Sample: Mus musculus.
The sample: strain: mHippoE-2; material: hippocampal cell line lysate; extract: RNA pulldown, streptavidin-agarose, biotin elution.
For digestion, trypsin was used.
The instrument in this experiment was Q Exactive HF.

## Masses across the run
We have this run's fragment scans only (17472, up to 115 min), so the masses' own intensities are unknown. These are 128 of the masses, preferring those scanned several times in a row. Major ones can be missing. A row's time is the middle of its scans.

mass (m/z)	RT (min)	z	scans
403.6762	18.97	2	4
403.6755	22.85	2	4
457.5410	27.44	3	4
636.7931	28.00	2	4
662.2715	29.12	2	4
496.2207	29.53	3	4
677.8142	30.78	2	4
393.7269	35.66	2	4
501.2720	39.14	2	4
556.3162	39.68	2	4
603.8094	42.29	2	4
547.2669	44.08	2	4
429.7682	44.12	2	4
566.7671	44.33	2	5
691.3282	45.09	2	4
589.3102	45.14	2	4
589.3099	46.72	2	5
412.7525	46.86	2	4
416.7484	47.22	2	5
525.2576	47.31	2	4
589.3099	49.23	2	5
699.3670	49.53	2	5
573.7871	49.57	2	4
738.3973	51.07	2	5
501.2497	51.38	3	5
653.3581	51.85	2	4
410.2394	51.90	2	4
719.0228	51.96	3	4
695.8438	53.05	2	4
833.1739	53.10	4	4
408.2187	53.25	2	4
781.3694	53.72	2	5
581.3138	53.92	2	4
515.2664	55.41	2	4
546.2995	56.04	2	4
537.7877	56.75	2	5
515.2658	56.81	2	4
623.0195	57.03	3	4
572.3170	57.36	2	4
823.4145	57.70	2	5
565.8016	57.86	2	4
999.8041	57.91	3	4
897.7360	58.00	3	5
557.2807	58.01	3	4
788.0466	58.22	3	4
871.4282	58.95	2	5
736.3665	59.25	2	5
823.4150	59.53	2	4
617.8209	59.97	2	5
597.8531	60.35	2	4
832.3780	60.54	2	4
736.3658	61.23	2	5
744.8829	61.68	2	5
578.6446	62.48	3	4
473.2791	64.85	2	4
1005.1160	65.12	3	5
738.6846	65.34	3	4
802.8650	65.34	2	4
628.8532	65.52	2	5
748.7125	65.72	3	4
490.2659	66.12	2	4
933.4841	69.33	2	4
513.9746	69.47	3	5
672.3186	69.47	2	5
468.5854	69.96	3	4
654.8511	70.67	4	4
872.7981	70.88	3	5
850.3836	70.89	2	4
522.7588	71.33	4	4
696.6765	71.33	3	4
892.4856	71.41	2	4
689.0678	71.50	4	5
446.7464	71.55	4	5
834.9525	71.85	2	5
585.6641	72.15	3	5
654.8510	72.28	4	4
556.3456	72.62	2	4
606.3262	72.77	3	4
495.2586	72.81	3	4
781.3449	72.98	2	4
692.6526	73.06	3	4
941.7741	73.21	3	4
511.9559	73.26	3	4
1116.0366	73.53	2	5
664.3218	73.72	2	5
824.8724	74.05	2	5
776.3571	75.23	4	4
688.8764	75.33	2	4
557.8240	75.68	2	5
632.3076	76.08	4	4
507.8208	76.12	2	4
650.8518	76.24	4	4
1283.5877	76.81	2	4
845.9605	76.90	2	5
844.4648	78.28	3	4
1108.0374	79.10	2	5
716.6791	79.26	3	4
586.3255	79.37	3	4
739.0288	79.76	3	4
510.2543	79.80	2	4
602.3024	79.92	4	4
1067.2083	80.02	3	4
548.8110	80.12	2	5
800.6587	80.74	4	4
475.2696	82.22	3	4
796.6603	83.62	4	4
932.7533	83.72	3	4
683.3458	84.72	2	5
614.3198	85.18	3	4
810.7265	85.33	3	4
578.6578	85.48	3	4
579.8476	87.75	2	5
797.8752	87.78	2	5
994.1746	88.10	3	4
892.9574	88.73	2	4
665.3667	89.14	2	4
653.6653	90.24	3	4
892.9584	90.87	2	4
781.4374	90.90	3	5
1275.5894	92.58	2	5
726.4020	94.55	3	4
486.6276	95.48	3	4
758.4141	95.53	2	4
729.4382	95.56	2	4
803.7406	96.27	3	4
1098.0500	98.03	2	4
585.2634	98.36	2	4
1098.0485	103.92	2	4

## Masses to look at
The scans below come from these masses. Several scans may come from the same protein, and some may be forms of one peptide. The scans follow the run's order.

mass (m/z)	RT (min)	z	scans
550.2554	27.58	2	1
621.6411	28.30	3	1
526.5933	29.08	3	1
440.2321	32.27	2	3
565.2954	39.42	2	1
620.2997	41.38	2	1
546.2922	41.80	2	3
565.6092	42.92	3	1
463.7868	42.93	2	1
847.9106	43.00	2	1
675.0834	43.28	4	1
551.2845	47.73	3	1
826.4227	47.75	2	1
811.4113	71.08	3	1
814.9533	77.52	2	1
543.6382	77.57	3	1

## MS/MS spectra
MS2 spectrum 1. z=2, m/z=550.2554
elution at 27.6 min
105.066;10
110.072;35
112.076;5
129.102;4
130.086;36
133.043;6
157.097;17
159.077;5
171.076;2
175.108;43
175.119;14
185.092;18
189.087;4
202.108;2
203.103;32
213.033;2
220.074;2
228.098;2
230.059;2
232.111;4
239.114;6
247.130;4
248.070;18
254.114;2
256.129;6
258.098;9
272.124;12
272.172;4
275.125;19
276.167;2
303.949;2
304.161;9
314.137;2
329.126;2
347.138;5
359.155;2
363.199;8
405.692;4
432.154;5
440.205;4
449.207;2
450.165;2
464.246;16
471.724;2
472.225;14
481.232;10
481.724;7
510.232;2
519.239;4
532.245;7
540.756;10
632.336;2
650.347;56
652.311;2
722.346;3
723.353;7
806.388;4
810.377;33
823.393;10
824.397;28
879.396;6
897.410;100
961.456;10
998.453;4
Putative IDs:
* TTSC[Carbamidomethyl]VSTSTR - 99%
Marked peaks:
| m/z | ion |
|---|---|
| 897.410 | y8 |
| 650.347 | y6 |
| 175.108 | a2 |
| 810.377 | y7 |
| 203.103 | b2 |
| 185.092 | b2-H2O |
| 248.070 | int(SC[Carbamidomethyl]) |
| 464.246 | y4 |
| 175.119 | y1 |
| 272.124 | b3-H2O |
| 363.199 | y3 |
| 133.043 | imm(C(cam)) |
| 879.396 | y8-H2O |
| 432.154 | b4-H2O |
| 347.138 | int(SC[Carbamidomethyl]V) |
| 189.087 | int(TS) |
| 440.205 | y8-H2O²⁺ |
| 405.692 | y7²⁺ |
| 998.453 | y9 |
| 220.074 | int(SC[Carbamidomethyl]-CO) |
| 276.167 | y2 |
| 171.076 | int(TS-H2O) |
| 329.126 | int(SC[Carbamidomethyl]V-H2O) |
| 230.059 | int(SC[Carbamidomethyl]-H2O) |
| 632.336 | y6-H2O |
| 449.207 | y8²⁺ |
| 450.165 | b4 |

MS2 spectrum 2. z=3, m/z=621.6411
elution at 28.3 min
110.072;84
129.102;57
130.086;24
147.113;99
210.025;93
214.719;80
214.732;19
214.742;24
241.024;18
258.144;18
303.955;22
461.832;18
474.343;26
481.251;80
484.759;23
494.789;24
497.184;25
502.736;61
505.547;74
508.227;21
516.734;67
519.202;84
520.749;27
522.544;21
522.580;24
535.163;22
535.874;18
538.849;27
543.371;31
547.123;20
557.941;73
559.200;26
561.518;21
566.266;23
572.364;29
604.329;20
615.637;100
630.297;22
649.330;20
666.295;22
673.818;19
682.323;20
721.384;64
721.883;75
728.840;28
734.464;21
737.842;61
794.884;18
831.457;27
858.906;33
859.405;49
Putative IDs:
* ERQHDQTHVQSQLEK - 99%
Marked peaks:
| m/z | ion |
|---|---|
| 615.637 | precursor-H2O³⁺ |
| 147.113 | y1 |
| 110.072 | imm(H) |
| 516.734 | b8²⁺ |
| 737.842 | b12²⁺ |
| 129.102 | y1-H2O |
| 859.405 | b14²⁺ M+1 |
| 858.906 | b14²⁺ |
| 728.840 | b12-H2O²⁺ |
| 831.457 | y7 |
| 130.086 | y1-NH3 |
| 484.759 | y8²⁺ |
| 566.266 | b9²⁺ |
| 666.295 | b5 |
| 630.297 | b10²⁺ |
| 604.329 | y5 |
| 673.818 | b11²⁺ |
| 258.144 | y2-H2O |

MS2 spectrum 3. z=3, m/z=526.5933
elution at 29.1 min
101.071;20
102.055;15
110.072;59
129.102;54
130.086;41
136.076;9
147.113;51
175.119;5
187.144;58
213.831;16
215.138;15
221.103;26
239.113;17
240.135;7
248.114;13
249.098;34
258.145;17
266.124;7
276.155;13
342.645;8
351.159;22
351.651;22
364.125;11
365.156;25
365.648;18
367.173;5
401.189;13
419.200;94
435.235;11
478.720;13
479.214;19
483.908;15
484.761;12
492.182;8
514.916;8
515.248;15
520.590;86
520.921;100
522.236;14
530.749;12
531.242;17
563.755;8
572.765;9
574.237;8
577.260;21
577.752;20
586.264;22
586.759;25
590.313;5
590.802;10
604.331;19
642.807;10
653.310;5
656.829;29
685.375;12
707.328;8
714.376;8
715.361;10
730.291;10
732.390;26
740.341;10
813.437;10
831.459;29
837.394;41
Against scan 2, this peptide measures about 285.14 Da lighter. Recurring here: that scan's y1, y5, y7 and y8²⁺. Moved by the same mass, divided by the ion's charge: scan 2's b11²⁺ to 531.242 (b9²⁺ here).
Putative IDs:
* QHDQTHVQSQLEK - 99%
Marked peaks:
| m/z | ion |
|---|---|
| 520.921 | precursor-NH3³⁺ |
| 520.590 | precursor-H2O³⁺ |
| 110.072 | imm(H) |
| 129.102 | y1-H2O |
| 147.113 | y1 |
| 130.086 | y1-NH3 |
| 249.098 | b2-NH3 |
| 656.829 | y11²⁺ |
| 831.459 | y7 |
| 732.390 | y6 |
| 221.103 | int(TH-H2O) |
| 365.156 | b6-H2O²⁺ |
| 586.759 | b10-NH3²⁺ |
| 586.264 | b10-H2O²⁺ |
| 101.071 | a1 |
| 604.331 | y5 |
| 479.214 | b8-NH3²⁺ |
| 365.648 | b6-NH3²⁺ |
| 531.242 | b9²⁺ |
| 239.113 | int(TH) |
| 258.145 | y2-H2O |
| 483.908 | y12³⁺ |
| 102.055 | imm(E) |
| 522.236 | b9-H2O²⁺ |
| 248.114 | b2-H2O |
| 478.720 | b8-H2O²⁺ |
| 276.155 | y2 |
| 484.761 | y8²⁺ |
| 364.125 | b3-NH3 |
| 730.291 | b6-NH3 |
| 590.802 | y10-NH3²⁺ |
| 715.361 | y6-NH3 |
| 642.807 | b11-H2O²⁺ |
| 707.328 | b12-H2O²⁺ |
| 714.376 | y6-H2O |
| 492.182 | b4-NH3 |
| 266.124 | b2 |
| 590.313 | y10-H2O²⁺ |
| 367.173 | int(QTH) |

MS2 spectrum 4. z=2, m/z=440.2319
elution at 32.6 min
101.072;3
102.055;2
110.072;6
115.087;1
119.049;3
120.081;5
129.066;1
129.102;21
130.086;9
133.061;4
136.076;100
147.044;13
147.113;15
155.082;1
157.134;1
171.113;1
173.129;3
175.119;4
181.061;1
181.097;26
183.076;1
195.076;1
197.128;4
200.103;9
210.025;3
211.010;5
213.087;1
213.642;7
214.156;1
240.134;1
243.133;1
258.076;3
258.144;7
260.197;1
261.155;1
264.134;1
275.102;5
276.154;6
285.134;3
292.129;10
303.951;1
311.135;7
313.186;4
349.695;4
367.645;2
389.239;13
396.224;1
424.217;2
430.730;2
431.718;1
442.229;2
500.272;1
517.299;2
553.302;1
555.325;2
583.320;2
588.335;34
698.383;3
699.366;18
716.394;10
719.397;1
Putative IDs:
* YQAQLEK - 99%
Marked peaks:
| m/z | ion |
|---|---|
| 136.076 | imm(Y) |
| 588.335 | y5 |
| 129.102 | y1-H2O |
| 699.366 | y6-NH3 |
| 147.113 | y1 |
| 389.239 | y3 |
| 716.394 | y6 |
| 292.129 | b2 |
| 130.086 | y1-NH3 |
| 200.103 | int(QA) |
| 258.144 | y2-H2O |
| 276.154 | y2 |
| 275.102 | b2-NH3 |
| 349.695 | y6-H2O²⁺ |
| 313.186 | int(AQL) |
| 101.072 | imm(Q) |
| 698.383 | y6-H2O |
| 442.229 | int(AQLE) |
| 102.055 | imm(E) |
| 517.299 | y4 |
| 243.133 | int(LE) |
| 264.134 | a2 |
| 500.272 | y4-NH3 |
| 431.718 | precursor-NH3²⁺ |

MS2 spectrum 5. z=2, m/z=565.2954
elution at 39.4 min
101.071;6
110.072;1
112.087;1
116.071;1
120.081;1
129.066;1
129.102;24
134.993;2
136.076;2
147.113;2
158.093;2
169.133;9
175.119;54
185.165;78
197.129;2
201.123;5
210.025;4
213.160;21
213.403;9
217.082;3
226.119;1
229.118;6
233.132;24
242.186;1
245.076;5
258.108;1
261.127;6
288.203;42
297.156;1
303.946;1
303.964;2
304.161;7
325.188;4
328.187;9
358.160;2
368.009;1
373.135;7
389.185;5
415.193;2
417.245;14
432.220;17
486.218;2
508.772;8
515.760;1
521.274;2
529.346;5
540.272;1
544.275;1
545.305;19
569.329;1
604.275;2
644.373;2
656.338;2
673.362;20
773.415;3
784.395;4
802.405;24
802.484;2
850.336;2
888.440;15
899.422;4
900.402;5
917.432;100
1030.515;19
Putative IDs:
* VLDEQIQER - 99%
Marked peaks:
| m/z | ion |
|---|---|
| 917.432 | y7 |
| 185.165 | a2 |
| 175.119 | y1 |
| 802.405 | y6 |
| 213.160 | b2 |
| 673.362 | y5 |
| 545.305 | y4 |
| 1030.515 | y8 |
| 432.220 | y3 |
| 328.187 | b3 |
| 304.161 | y2 |
| 373.135 | int(DEQ) |
| 229.118 | int(LD) |
| 101.071 | imm(Q) |
| 245.076 | int(DE) |
| 900.402 | y7-NH3 |
| 201.123 | int(LD-CO) |
| 784.395 | y6-H2O |
| 899.422 | y7-H2O |
| 217.082 | int(DE-CO) |
| 358.160 | int(LDE) |
| 656.338 | y5-NH3 |
| 158.093 | y1-NH3 |
| 486.218 | int(LDEQ) |
| 415.193 | y3-NH3 |
| 112.087 | imm(R-NH3) |
| 515.760 | y8²⁺ |
| 258.108 | int(EQ) |

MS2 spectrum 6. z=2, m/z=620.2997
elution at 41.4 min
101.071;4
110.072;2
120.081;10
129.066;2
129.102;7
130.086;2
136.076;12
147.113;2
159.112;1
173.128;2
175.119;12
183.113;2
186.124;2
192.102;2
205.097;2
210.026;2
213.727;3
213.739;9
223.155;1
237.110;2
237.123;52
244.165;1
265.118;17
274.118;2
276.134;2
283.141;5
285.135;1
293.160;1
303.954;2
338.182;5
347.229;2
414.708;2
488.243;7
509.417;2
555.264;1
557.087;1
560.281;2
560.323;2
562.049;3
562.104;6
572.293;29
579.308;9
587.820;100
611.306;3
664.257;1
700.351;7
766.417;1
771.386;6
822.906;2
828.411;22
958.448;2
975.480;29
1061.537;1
Putative IDs:
* TYFGAQPHYR - 99%
Marked peaks:
| m/z | ion |
|---|---|
| 237.123 | a2 |
| 975.480 | y8 |
| 572.293 | y4 |
| 828.411 | y7 |
| 265.118 | b2 |
| 175.119 | y1 |
| 136.076 | imm(Y) |
| 120.081 | imm(F) |
| 488.243 | y8²⁺ |
| 700.351 | y5 |
| 771.386 | y6 |
| 338.182 | y2 |
| 101.071 | imm(Q) |
| 110.072 | imm(H) |
| 129.066 | int(GA) |
| 276.134 | int(FGA) |
| 958.448 | y8-NH3 |
| 205.097 | int(FG) |
| 414.708 | y7²⁺ |
| 555.264 | y4-NH3 |

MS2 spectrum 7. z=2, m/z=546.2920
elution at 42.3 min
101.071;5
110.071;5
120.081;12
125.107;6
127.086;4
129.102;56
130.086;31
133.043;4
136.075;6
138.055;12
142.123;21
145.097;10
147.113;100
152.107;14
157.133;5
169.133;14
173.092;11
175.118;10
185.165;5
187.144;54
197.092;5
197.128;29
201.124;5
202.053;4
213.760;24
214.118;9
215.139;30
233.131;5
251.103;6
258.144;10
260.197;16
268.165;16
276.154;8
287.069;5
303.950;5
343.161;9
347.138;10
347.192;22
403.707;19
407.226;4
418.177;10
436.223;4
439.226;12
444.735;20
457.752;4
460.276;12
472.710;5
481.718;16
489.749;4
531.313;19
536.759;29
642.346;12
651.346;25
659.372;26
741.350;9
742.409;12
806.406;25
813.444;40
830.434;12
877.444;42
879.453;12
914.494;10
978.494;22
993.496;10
Putative IDs:
* LTAM[Oxidation]QALAEK - 99%
Marked peaks:
| m/z | ion |
|---|---|
| 147.113 | y1 |
| 129.102 | y1-H2O |
| 187.144 | a2 |
| 877.444 | y8 |
| 813.444 | y8-CH4SO |
| 130.086 | y1-NH3 |
| 215.139 | b2 |
| 197.128 | b2-H2O |
| 659.372 | y6 |
| 806.406 | y7 |
| 978.494 | y9 |
| 347.192 | y3 |
| 531.313 | y5 |
| 403.707 | y7²⁺ |
| 268.165 | b3-H2O |
| 642.346 | y6-NH3 |
| 460.276 | y4 |
| 742.409 | y7-CH4SO |
| 439.226 | y8²⁺ |
| 173.092 | int(TA) |
| 145.097 | int(TA-CO) |
| 258.144 | y2-H2O |
| 418.177 | int(AM[Oxidation]QA) |
| 914.494 | y9-CH4SO |
| 347.138 | int(AM[Oxidation]Q) |
| 276.154 | y2 |
| 101.071 | imm(Q) |
| 489.749 | y9²⁺ |
| 457.752 | y9-CH4SO²⁺ |
| 407.226 | y8-CH4SO²⁺ |

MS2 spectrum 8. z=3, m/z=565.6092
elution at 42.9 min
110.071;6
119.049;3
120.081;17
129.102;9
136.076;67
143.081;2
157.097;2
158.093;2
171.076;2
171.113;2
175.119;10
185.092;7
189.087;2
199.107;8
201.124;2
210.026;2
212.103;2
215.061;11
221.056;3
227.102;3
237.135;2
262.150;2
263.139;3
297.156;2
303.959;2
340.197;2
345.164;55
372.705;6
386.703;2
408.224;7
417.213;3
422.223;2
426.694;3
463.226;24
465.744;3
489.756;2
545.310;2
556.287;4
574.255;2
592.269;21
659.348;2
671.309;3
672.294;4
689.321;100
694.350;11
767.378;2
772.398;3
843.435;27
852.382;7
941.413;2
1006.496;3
Putative IDs:
* SPNKPTFAYPESNSR - 99%
Marked peaks:
| m/z | ion |
|---|---|
| 689.321 | y6 |
| 136.076 | imm(Y) |
| 345.164 | y6²⁺ |
| 843.435 | b8 |
| 463.226 | y4 |
| 592.269 | y5 |
| 120.081 | imm(F) |
| 175.119 | y1 |
| 199.107 | int(PT) |
| 185.092 | b2 |
| 852.382 | y7 |
| 672.294 | y6-NH3 |
| 426.694 | y7²⁺ |
| 417.213 | int(PTFA) |
| 1006.496 | b9 |
| 227.102 | int(PE) |
| 772.398 | b7 |
| 671.309 | y6-H2O |
| 422.223 | b8²⁺ |
| 340.197 | int(PNK) |
| 212.103 | int(PN) |
| 386.703 | b7²⁺ |
| 262.150 | y2 |
| 158.093 | y1-NH3 |
| 157.097 | a2 |
| 171.113 | int(PT-CO) |
| 574.255 | y5-H2O |

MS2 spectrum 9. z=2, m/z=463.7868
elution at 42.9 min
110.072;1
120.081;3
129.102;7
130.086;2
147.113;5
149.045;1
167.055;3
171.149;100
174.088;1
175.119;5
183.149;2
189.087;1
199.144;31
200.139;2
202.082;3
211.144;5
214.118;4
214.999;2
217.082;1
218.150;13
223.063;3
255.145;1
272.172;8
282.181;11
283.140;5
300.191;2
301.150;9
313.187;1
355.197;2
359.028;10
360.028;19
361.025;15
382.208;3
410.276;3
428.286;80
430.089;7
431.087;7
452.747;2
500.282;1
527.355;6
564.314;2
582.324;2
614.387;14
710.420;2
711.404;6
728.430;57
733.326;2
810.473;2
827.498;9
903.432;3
Putative IDs:
* VVNSVPLAK - 99%
Marked peaks:
| m/z | ion |
|---|---|
| 171.149 | a2 |
| 428.286 | y4 |
| 728.430 | y7 |
| 199.144 | b2 |
| 614.387 | y6 |
| 218.150 | y2 |
| 282.181 | int(PLA) |
| 827.498 | y8 |
| 301.150 | int(VNS) |
| 129.102 | y1-H2O |
| 711.404 | y7-NH3 |
| 527.355 | y5 |
| 283.140 | int(VNS-H2O) |
| 147.113 | y1 |
| 211.144 | int(PL) |
| 214.118 | int(VN) |
| 202.082 | int(NS) |
| 410.276 | y4-H2O |
| 382.208 | b4-H2O |
| 710.420 | y7-H2O |
| 810.473 | y8-NH3 |
| 183.149 | int(PL-CO) |
| 200.139 | y2-H2O |
| 130.086 | y1-NH3 |
| 313.187 | b3 |
| 174.088 | int(NS-CO) |

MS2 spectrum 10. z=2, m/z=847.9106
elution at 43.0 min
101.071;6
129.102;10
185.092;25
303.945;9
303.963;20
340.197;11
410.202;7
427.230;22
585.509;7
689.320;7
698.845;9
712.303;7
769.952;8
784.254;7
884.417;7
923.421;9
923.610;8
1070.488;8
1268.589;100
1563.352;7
Putative IDs:
* SPNKPTFAYPESNSR - 90%
Marked peaks:
| m/z | ion |
|---|---|
| 1268.589 | y11 |
| 185.092 | b2 |
| 427.230 | b4 |
| 340.197 | int(PNK) |
| 923.421 | y8 |
| 698.845 | y12²⁺ |
| 1070.488 | y9 |
| 410.202 | b4-NH3 |
| 689.320 | y6 |

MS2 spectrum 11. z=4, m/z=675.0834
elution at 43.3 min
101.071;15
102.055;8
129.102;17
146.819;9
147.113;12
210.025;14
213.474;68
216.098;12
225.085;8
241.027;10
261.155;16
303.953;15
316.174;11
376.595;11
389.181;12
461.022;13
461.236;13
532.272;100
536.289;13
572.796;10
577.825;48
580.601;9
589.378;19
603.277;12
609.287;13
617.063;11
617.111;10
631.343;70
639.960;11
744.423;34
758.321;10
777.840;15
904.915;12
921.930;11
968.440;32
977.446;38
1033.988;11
Putative IDs:
* ENSKNEESKHNQELASQLVAAENK - 90%
Marked peaks:
| m/z | ion |
|---|---|
| 532.272 | y5 |
| 631.343 | y6 |
| 977.446 | b17²⁺ |
| 744.423 | y7 |
| 968.440 | b17-H2O²⁺ |
| 129.102 | y1-H2O |
| 261.155 | y2 |
| 777.840 | b13²⁺ |
| 101.071 | imm(Q) |
| 461.236 | y4 |
| 609.287 | b16³⁺ |
| 147.113 | y1 |
| 216.098 | a2 |
| 316.174 | y6²⁺ |
| 1033.988 | b18²⁺ |
| 102.055 | a1 |

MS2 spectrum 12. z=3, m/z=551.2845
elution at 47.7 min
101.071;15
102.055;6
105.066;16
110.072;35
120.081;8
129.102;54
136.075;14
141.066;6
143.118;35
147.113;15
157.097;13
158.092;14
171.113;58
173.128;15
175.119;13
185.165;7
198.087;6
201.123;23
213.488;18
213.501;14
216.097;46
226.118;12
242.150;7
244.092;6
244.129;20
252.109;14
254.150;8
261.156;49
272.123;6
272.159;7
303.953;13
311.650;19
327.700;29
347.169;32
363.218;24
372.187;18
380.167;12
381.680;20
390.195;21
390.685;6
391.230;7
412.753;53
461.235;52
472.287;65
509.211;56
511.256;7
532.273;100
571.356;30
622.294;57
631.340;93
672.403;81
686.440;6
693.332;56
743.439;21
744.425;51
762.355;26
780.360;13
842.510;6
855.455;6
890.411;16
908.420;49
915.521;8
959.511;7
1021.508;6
Relative to scan 11, the neutral mass is about 1045.47 Da lighter. The peaks in common include scan 11's y1, y2, y4, y5, y6 and y7. Moved by the same mass, divided by the ion's charge: that scan's b18²⁺ to 511.256 (b9²⁺ here).
Putative IDs:
* HNQELASQLVAAENK - 99%
Marked peaks:
| m/z | ion |
|---|---|
| 532.273 | y5 |
| 631.340 | y6 |
| 171.113 | int(VA) |
| 622.294 | b5 |
| 509.211 | b4 |
| 693.332 | b6 |
| 129.102 | y1-H2O |
| 461.235 | y4 |
| 744.425 | y7 |
| 908.420 | b8 |
| 261.156 | y2 |
| 216.097 | int(SQ) |
| 143.118 | int(VA-CO) |
| 110.072 | imm(H) |
| 347.169 | b6²⁺ |
| 762.355 | b7-H2O |
| 390.195 | y3 |
| 244.129 | y2-NH3 |
| 381.680 | b7-H2O²⁺ |
| 311.650 | b5²⁺ |
| 372.187 | y3-H2O |
| 890.411 | b8-H2O |
| 147.113 | y1 |
| 101.071 | imm(Q) |
| 252.109 | b2 |
| 780.360 | b7 |
| 380.167 | b3 |
| 254.150 | int(LAS-H2O) |
| 959.511 | y9 |
| 511.256 | b9²⁺ |
| 272.159 | int(LAS) |
| 242.150 | int(QL) |
| 102.055 | imm(E) |
| 855.455 | y8-NH3 |
| 390.685 | b7²⁺ |
| 1021.508 | b9 |
| 272.123 | int(AAE) |
| 244.092 | int(EN) |
| 198.087 | int(SQ-H2O) |

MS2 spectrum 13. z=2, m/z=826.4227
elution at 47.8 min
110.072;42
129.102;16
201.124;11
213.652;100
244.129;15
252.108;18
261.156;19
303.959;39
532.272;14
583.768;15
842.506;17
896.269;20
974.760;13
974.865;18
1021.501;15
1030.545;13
The same neutral mass as scan 12, at another charge and at about the same time. Recurring here: scan 12's b2, b9, y2 and y5.
Putative IDs:
* HNQELASQLVAAENK - 90%
Marked peaks:
| m/z | ion |
|---|---|
| 110.072 | imm(H) |
| 261.156 | y2 |
| 252.108 | b2 |
| 129.102 | y1-H2O |
| 1021.501 | b9 |
| 244.129 | y2-NH3 |
| 532.272 | y5 |
| 1030.545 | y10 |

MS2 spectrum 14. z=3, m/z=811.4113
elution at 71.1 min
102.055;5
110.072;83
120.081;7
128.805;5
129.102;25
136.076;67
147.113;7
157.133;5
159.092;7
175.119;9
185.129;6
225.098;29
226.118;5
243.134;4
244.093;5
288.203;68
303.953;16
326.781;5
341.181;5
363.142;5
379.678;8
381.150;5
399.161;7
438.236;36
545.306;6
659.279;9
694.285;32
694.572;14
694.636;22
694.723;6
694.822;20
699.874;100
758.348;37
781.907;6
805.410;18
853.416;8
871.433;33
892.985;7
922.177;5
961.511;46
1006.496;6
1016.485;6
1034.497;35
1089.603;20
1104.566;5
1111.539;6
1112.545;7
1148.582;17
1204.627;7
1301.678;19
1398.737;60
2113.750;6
Putative IDs:
* HSSSPYVLYPPDKPFLNSDLR - 99%
Marked peaks:
| m/z | ion |
|---|---|
| 699.874 | y12²⁺ |
| 110.072 | imm(H) |
| 288.203 | y2 |
| 136.076 | imm(Y) |
| 1398.737 | y12 |
| 961.511 | y8 |
| 758.348 | b7 |
| 438.236 | int(PPDK) |
| 1034.497 | b9 |
| 871.433 | b8 |
| 225.098 | b2 |
| 1089.603 | y9 |
| 1301.678 | y11 |
| 805.410 | precursor-H2O³⁺ |
| 659.279 | b6 |
| 175.119 | y1 |
| 379.678 | b7²⁺ |
| 853.416 | b8-H2O |
| 120.081 | imm(F) |
| 1204.627 | y10 |
| 399.161 | b4 |
| 1016.485 | b9-H2O |
| 545.306 | y9²⁺ |
| 1006.496 | b18-H2O²⁺ |
| 1104.566 | y19²⁺ |
| 341.181 | int(PDK) |
| 381.150 | b4-H2O |

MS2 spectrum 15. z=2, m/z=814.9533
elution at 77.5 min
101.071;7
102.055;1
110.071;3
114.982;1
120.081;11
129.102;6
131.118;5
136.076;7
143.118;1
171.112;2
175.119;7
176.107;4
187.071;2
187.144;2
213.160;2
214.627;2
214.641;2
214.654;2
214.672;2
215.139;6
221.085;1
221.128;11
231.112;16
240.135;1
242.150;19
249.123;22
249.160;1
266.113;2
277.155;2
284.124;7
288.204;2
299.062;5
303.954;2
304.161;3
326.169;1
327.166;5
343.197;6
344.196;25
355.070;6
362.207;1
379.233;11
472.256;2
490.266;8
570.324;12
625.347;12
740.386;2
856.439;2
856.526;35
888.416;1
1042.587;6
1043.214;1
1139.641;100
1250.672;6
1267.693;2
Putative IDs:
* FTLQPGEPSTGLLIR - 99%
Marked peaks:
| m/z | ion |
|---|---|
| 1139.641 | y11 |
| 856.526 | y8 |
| 344.196 | b3-H2O |
| 249.123 | b2 |
| 242.150 | int(LQ) |
| 231.112 | b2-H2O |
| 625.347 | y12-H2O²⁺ |
| 570.324 | y11²⁺ |
| 120.081 | imm(F) |
| 221.128 | a2 |
| 490.266 | b4 |
| 284.124 | int(PGE) |
| 175.119 | y1 |
| 101.071 | imm(Q) |
| 1042.587 | y10 |
| 215.139 | int(TL) |
| 1250.672 | y12-NH3 |
| 343.197 | int(TLQ) |
| 1267.693 | y12 |
| 266.113 | int(PGE-H2O) |
| 187.144 | int(TL-CO) |
| 472.256 | b4-H2O |
| 187.071 | int(GE) |
| 171.112 | int(GL) |
| 288.204 | y2 |
| 143.118 | int(GL-CO) |
| 362.207 | b3 |
| 102.055 | imm(E) |

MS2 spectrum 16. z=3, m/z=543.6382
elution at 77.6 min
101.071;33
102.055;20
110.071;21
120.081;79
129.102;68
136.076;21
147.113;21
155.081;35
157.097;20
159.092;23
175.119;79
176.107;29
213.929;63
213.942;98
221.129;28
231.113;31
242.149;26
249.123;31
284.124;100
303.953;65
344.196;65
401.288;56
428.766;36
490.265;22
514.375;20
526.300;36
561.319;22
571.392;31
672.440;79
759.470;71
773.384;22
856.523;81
The same neutral mass as scan 15, in a different charge state and at about the same time. Shared peaks include that scan's b2, b4, y1 and y8.
Putative IDs:
* FTLQPGEPSTGLLIR - 99%
Marked peaks:
| m/z | ion |
|---|---|
| 284.124 | int(PGE) |
| 856.523 | y8 |
| 120.081 | imm(F) |
| 672.440 | y6 |
| 175.119 | y1 |
| 759.470 | y7 |
| 344.196 | b3-H2O |
| 401.288 | y3 |
| 428.766 | y8²⁺ |
| 155.081 | int(PG) |
| 101.071 | imm(Q) |
| 231.113 | b2-H2O |
| 249.123 | b2 |
| 571.392 | y5 |
| 221.129 | a2 |
| 242.149 | int(LQ) |
| 490.265 | b4 |
| 561.319 | y11-H2O²⁺ |
| 773.384 | b7 |
| 514.375 | y4 |
| 102.055 | imm(E) |

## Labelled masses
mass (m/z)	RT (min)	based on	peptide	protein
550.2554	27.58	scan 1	TTSC[Carbamidomethyl]VSTSTR	Cep57
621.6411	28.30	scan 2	ERQHDQTHVQSQLEK	Cep57
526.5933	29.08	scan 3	QHDQTHVQSQLEK	Cep57
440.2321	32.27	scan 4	YQAQLEK	Cep57
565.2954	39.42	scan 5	VLDEQIQER	Cep57
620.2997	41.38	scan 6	TYFGAQPHYR	Cep57
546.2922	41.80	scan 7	LTAM[Oxidation]QALAEK	Cep57
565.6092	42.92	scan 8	SPNKPTFAYPESNSR	Cep57
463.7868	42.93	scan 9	VVNSVPLAK	Cep57
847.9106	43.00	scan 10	SPNKPTFAYPESNSR	Cep57
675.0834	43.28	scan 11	ENSKNEESKHNQELASQLVAAENK	Cep57
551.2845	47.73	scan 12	HNQELASQLVAAENK	Cep57
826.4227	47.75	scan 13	HNQELASQLVAAENK	Cep57
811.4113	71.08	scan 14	HSSSPYVLYPPDKPFLNSDLR	Cep57
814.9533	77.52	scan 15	FTLQPGEPSTGLLIR	Trpt1
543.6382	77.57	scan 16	FTLQPGEPSTGLLIR	Trpt1

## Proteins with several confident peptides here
- Scans 1, 2, 3, 4, 5, 6, 7, 8, 9, 10, 11, 12, 13 and 14: 12 peptides of Centrosomal protein of 57 kDa (Cep57, Q8CEE0). These scans cover residues 31-51, 53-67, 107-139, 174-188, 199-208, 249-258, 275-284, 327-335 and 420-426 of its 500 residues.